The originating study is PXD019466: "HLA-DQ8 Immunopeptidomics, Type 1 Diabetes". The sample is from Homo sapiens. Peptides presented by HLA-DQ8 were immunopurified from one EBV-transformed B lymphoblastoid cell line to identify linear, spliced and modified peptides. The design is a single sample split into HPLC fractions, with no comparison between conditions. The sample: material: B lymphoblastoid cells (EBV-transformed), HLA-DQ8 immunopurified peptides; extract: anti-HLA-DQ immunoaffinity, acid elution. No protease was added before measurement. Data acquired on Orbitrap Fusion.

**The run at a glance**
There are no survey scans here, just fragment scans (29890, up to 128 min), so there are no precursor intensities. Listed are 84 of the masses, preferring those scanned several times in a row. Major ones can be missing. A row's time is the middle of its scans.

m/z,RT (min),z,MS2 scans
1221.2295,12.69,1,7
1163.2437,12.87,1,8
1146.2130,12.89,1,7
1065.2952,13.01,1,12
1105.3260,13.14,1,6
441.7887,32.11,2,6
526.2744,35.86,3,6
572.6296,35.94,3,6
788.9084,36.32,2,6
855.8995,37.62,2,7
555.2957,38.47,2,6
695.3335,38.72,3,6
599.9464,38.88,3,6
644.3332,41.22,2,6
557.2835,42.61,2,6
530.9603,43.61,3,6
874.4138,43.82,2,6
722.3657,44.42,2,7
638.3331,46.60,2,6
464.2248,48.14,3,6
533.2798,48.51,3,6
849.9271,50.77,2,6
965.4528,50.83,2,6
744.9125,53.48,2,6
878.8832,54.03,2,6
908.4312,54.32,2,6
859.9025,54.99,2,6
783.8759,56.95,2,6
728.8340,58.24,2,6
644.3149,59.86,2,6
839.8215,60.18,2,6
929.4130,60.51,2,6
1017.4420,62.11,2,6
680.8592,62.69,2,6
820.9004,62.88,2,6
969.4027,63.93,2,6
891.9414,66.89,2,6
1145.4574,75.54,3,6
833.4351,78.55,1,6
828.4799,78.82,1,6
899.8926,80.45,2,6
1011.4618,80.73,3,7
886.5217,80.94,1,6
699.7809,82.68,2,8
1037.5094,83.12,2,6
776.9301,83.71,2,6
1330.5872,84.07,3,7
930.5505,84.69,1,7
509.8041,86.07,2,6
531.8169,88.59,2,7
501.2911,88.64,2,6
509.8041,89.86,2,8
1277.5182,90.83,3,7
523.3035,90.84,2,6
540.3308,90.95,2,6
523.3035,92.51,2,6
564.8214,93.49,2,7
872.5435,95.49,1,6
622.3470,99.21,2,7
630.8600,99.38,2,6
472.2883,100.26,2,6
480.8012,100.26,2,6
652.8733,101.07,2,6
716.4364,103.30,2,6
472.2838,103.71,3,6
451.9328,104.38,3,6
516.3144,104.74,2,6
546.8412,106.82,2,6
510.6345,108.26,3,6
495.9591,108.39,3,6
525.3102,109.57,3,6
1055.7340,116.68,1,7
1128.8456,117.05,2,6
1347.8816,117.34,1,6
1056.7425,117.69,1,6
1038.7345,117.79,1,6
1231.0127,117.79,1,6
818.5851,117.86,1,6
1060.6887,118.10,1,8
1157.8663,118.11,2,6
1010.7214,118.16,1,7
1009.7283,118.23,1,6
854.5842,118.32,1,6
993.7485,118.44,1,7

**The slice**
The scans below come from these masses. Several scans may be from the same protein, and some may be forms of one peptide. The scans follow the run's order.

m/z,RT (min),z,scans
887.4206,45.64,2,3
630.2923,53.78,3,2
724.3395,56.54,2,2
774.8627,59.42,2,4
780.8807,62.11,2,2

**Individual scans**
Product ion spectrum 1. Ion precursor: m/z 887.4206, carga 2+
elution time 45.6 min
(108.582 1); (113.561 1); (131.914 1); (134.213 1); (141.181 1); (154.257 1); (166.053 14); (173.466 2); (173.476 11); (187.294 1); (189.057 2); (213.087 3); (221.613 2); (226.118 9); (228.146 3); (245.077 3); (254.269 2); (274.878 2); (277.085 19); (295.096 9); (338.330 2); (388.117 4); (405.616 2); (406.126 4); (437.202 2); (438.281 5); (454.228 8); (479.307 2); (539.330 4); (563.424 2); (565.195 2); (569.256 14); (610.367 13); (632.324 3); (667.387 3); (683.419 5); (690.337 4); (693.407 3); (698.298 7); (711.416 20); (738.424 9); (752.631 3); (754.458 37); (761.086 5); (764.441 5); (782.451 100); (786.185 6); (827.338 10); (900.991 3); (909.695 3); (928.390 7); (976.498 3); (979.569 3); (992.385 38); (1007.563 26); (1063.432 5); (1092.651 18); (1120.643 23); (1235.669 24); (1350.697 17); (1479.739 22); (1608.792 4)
Possible peptides:
1. RAPLTATAPQLDDEEM[Oxidation] [0.99]
Source protein: Marginal zone B- and B1-cell-specific protein (MZB1, Q8WU39)
Assigned peaks: 166.053: y1; 226.118: internal PQ; 228.146: b2; 245.077: internal DE; 277.085: y2-18; 295.096: y2; 406.126: y3-18; 438.281: b4; 454.228: internal PQLD; 539.330: b5; 569.256: internal PQLDD; 610.367: b6; 683.419: a7; 693.407: b7-18; 698.298: internal PQLDDE; 711.416: b7; 754.458: a8; 764.441: b8-18; 782.451: b8; 928.390: y8-64; 979.569: a10; 992.385: y8; 1007.563: b10; 1063.432: y9; 1092.651: a11; 1120.643: b11; 1235.669: b12; 1350.697: b13; 1479.739: b14; 1608.792: b15

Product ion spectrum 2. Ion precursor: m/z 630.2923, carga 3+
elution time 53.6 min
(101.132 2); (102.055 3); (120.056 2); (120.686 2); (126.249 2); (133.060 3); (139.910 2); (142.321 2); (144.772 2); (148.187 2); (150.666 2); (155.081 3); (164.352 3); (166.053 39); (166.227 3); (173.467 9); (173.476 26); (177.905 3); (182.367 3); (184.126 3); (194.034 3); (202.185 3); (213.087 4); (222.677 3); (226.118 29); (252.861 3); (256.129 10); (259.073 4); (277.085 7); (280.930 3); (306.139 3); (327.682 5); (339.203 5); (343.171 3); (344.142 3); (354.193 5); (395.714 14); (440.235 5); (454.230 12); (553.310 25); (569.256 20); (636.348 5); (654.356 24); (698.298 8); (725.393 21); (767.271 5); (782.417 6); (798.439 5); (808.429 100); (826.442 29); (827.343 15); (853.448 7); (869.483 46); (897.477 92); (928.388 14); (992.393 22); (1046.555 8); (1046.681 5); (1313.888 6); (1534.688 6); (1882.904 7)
Against scan 1, this peptide measures about 115.03 Da heavier. Shared peaks include that scan's y1 and y8. Moved by the same mass: scan 1's b2 to 343.171 (b3 here), b4 to 553.310 (b5 here), b5 to 654.356 (b6 here), b6 to 725.393 (b7 here), b7 to 826.442 (b8 here).
Possible peptides:
1. DRAPLTATAPQLDDEEM[Oxidation] [0.99]
Source protein: Marginal zone B- and B1-cell-specific protein (MZB1, Q8WU39)
Assigned peaks: 102.055: immonium E; 166.053: y1; 226.118: internal PQ; 277.085: y2-18; 327.682: b6^2; 339.203: internal PQL; 343.171: b3; 344.142: internal LDD; 354.193: b7-18^2; 440.235: b9-18^2; 454.230: internal PQLD; 553.310: b5; 569.256: internal PQLDD; 636.348: b6-18; 654.356: b6; 698.298: internal PQLDDE; 725.393: b7; 767.271: y6; 808.429: b8-18; 826.442: b8; 869.483: a9; 897.477: b9; 928.388: y8-64; 992.393: y8

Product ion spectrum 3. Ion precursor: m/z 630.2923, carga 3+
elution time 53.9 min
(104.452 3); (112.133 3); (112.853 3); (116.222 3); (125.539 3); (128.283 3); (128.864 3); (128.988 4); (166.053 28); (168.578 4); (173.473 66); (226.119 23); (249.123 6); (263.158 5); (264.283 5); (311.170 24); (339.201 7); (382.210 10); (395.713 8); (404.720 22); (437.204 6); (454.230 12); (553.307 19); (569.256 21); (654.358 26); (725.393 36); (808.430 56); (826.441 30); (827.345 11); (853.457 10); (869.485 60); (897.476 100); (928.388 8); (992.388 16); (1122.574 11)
Same precursor as scan 2 and at about the same time. The peaks in common include that scan's b5, b6, b7, b8, b9, y1 and y8.
Possible peptides:
1. DRAPLTATAPQLDDEEM[Oxidation] [0.90]
Source protein: Marginal zone B- and B1-cell-specific protein (MZB1, Q8WU39)
Assigned peaks: 166.053: y1; 226.119: internal PQ; 339.201: internal PQL; 404.720: b8-18^2; 454.230: internal PQLD; 553.307: b5; 569.256: internal PQLDD; 654.358: b6; 725.393: b7; 808.430: b8-18; 826.441: b8; 869.485: a9; 897.476: b9; 928.388: y8-64; 992.388: y8

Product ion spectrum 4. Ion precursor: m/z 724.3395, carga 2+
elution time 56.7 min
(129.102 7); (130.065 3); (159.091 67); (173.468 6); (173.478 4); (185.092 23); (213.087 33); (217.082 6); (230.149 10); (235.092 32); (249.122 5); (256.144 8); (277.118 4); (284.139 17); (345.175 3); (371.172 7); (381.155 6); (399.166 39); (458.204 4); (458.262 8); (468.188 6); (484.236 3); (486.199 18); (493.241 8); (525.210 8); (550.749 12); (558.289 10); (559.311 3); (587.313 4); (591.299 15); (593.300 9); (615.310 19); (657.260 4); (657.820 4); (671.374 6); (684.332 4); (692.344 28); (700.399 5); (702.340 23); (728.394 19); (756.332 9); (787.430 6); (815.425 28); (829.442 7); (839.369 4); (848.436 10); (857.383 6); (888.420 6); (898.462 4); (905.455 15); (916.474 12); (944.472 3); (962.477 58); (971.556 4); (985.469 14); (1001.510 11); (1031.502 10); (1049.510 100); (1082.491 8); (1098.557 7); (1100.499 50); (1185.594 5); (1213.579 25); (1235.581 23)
Possible peptides:
1. DPWSGGGVTKDITD [0.98]
Source protein: Lysosomal Pro-X carboxypeptidase (PRCP, P42785)
Assigned peaks: 159.091: immonium W; 185.092: a2; 213.087: b2; 217.082: y2-18; 230.149: internal TK; 235.092: y2; 256.144: internal PW-28; 284.139: internal PW; 345.175: internal TKD; 371.172: a3; 381.155: b3-18; 399.166: b3; 458.204: a4; 458.262: internal TKDI; 468.188: b4-18; 484.236: b10-18^2; 486.199: b4; 493.241: b10^2; 525.210: b5-18; 550.749: b11^2; 591.299: y5; 657.260: b7; 657.820: b13^2; 692.344: y6; 756.332: b8; 839.369: b9-18; 848.436: y8; 857.383: b9; 888.420: y9-17; 905.455: y9; 944.472: y10-18; 962.477: y10; 985.469: b10; 1031.502: y11-18; 1049.510: y11; 1082.491: b11-18; 1100.499: b11; 1185.594: a12; 1213.579: b12; 1235.581: y12

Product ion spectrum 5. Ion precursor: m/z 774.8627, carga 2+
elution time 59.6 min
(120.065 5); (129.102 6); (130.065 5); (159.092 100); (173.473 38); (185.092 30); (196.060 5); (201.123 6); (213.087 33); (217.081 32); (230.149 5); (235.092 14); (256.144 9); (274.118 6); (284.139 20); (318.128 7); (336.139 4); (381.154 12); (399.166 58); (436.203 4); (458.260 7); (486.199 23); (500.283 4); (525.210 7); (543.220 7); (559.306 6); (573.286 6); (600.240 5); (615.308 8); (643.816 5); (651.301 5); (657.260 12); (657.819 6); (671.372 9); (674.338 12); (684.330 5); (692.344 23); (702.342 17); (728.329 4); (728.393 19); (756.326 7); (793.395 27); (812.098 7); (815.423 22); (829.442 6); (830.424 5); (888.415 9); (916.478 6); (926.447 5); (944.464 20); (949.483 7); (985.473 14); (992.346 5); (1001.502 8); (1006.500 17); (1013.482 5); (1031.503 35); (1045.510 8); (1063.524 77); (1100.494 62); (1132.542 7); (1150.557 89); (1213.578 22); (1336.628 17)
Against scan 4, this peptide measures about 101.05 Da heavier. The peaks in common include scan 4's b3, b4, b7, b8, b10, b11, b12 and b13^2. Moved by the same mass: scan 4's y2 to 336.139 (y3 here), y5 to 692.344 (y6 here), y6 to 793.395 (y7 here), y8 to 949.483 (y9 here), y9 to 1006.500 (y10 here).
Possible peptides:
1. DPWSGGGVTKDITDT [0.99]
Source protein: Lysosomal Pro-X carboxypeptidase (PRCP, P42785)
Assigned peaks: 120.065: y1; 159.092: immonium W; 185.092: a2; 201.123: internal VT; 213.087: b2; 217.081: y2-18; 230.149: internal TK; 235.092: y2; 256.144: internal PW-28; 274.118: internal WS; 284.139: internal PW; 318.128: y3-18; 336.139: y3; 381.154: b3-18; 399.166: b3; 458.260: internal TKDI; 486.199: b4; 525.210: b5-18; 543.220: b5; 600.240: b6; 657.260: b7; 657.819: b13^2; 674.338: y6-18; 692.344: y6; 756.326: b8; 793.395: y7; 949.483: y9; 985.473: b10; 1006.500: y10; 1045.510: y11-18; 1063.524: y11; 1100.494: b11; 1132.542: y12-18; 1150.557: y12; 1213.578: b12; 1336.628: y13

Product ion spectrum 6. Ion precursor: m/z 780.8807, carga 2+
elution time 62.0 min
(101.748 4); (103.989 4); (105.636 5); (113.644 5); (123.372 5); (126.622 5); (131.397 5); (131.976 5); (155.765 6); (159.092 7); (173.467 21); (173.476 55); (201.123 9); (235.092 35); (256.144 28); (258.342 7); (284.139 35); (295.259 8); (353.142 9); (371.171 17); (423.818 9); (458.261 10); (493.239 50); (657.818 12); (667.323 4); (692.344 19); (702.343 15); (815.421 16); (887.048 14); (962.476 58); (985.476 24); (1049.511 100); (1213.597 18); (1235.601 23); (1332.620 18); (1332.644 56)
Relative to scan 4, this peptide measures about 113.08 Da heavier. The peaks in common include that scan's y2, y6, y10, y11 and y12. Moved by the same mass: scan 4's b11 to 1213.597 (b12 here).
Possible peptides:
1. LDPWSGGGVTKDITD [0.99]
Source protein: Lysosomal Pro-X carboxypeptidase (PRCP, P42785)
Assigned peaks: 159.092: immonium W; 201.123: a2; 235.092: y2; 256.144: internal PW-28; 284.139: internal PW; 371.171: internal PWS; 458.261: internal TKDI; 657.818: y13-18^2; 692.344: y6; 962.476: y10; 1049.511: y11; 1213.597: b12; 1235.601: y12; 1332.644: y13

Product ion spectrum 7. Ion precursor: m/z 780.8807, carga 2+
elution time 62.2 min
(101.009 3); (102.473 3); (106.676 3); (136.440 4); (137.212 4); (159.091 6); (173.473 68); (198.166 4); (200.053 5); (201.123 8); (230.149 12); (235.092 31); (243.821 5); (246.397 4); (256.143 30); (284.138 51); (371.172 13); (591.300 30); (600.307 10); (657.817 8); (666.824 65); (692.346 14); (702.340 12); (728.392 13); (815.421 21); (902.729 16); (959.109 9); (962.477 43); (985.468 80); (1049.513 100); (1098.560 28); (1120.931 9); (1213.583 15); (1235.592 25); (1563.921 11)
The same precursor as scan 6 and at about the same time. The peaks in common include that scan's b12, y2, y6, y10, y11 and y12.
Possible peptides:
1. LDPWSGGGVTKDITD [0.99]
Source protein: Lysosomal Pro-X carboxypeptidase (PRCP, P42785)
Assigned peaks: 159.091: immonium W; 201.123: a2; 230.149: internal TK; 235.092: y2; 256.143: internal PW-28; 284.138: internal PW; 371.172: internal PWS; 591.300: y5; 657.817: y13-18^2; 666.824: y13^2; 692.346: y6; 962.477: y10; 1049.513: y11; 1098.560: b11; 1213.583: b12; 1235.592: y12

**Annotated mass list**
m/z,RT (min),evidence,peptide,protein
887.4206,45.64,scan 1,RAPLTATAPQLDDEEM[Oxidation],MZB1
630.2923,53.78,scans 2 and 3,DRAPLTATAPQLDDEEM[Oxidation],MZB1
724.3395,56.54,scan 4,DPWSGGGVTKDITD,PRCP
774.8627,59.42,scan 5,DPWSGGGVTKDITDT,PRCP
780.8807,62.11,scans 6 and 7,LDPWSGGGVTKDITD,PRCP

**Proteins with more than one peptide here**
- Scans 1, 2 and 3: 2 peptides of Marginal zone B- and B1-cell-specific protein (MZB1, Q8WU39). These scans cover residues 23-39 of its 189 residues.
- Scans 4, 5, 6 and 7: 3 peptides of Lysosomal Pro-X carboxypeptidase (PRCP, P42785). These scans cover residues 429-444 of its 496 residues.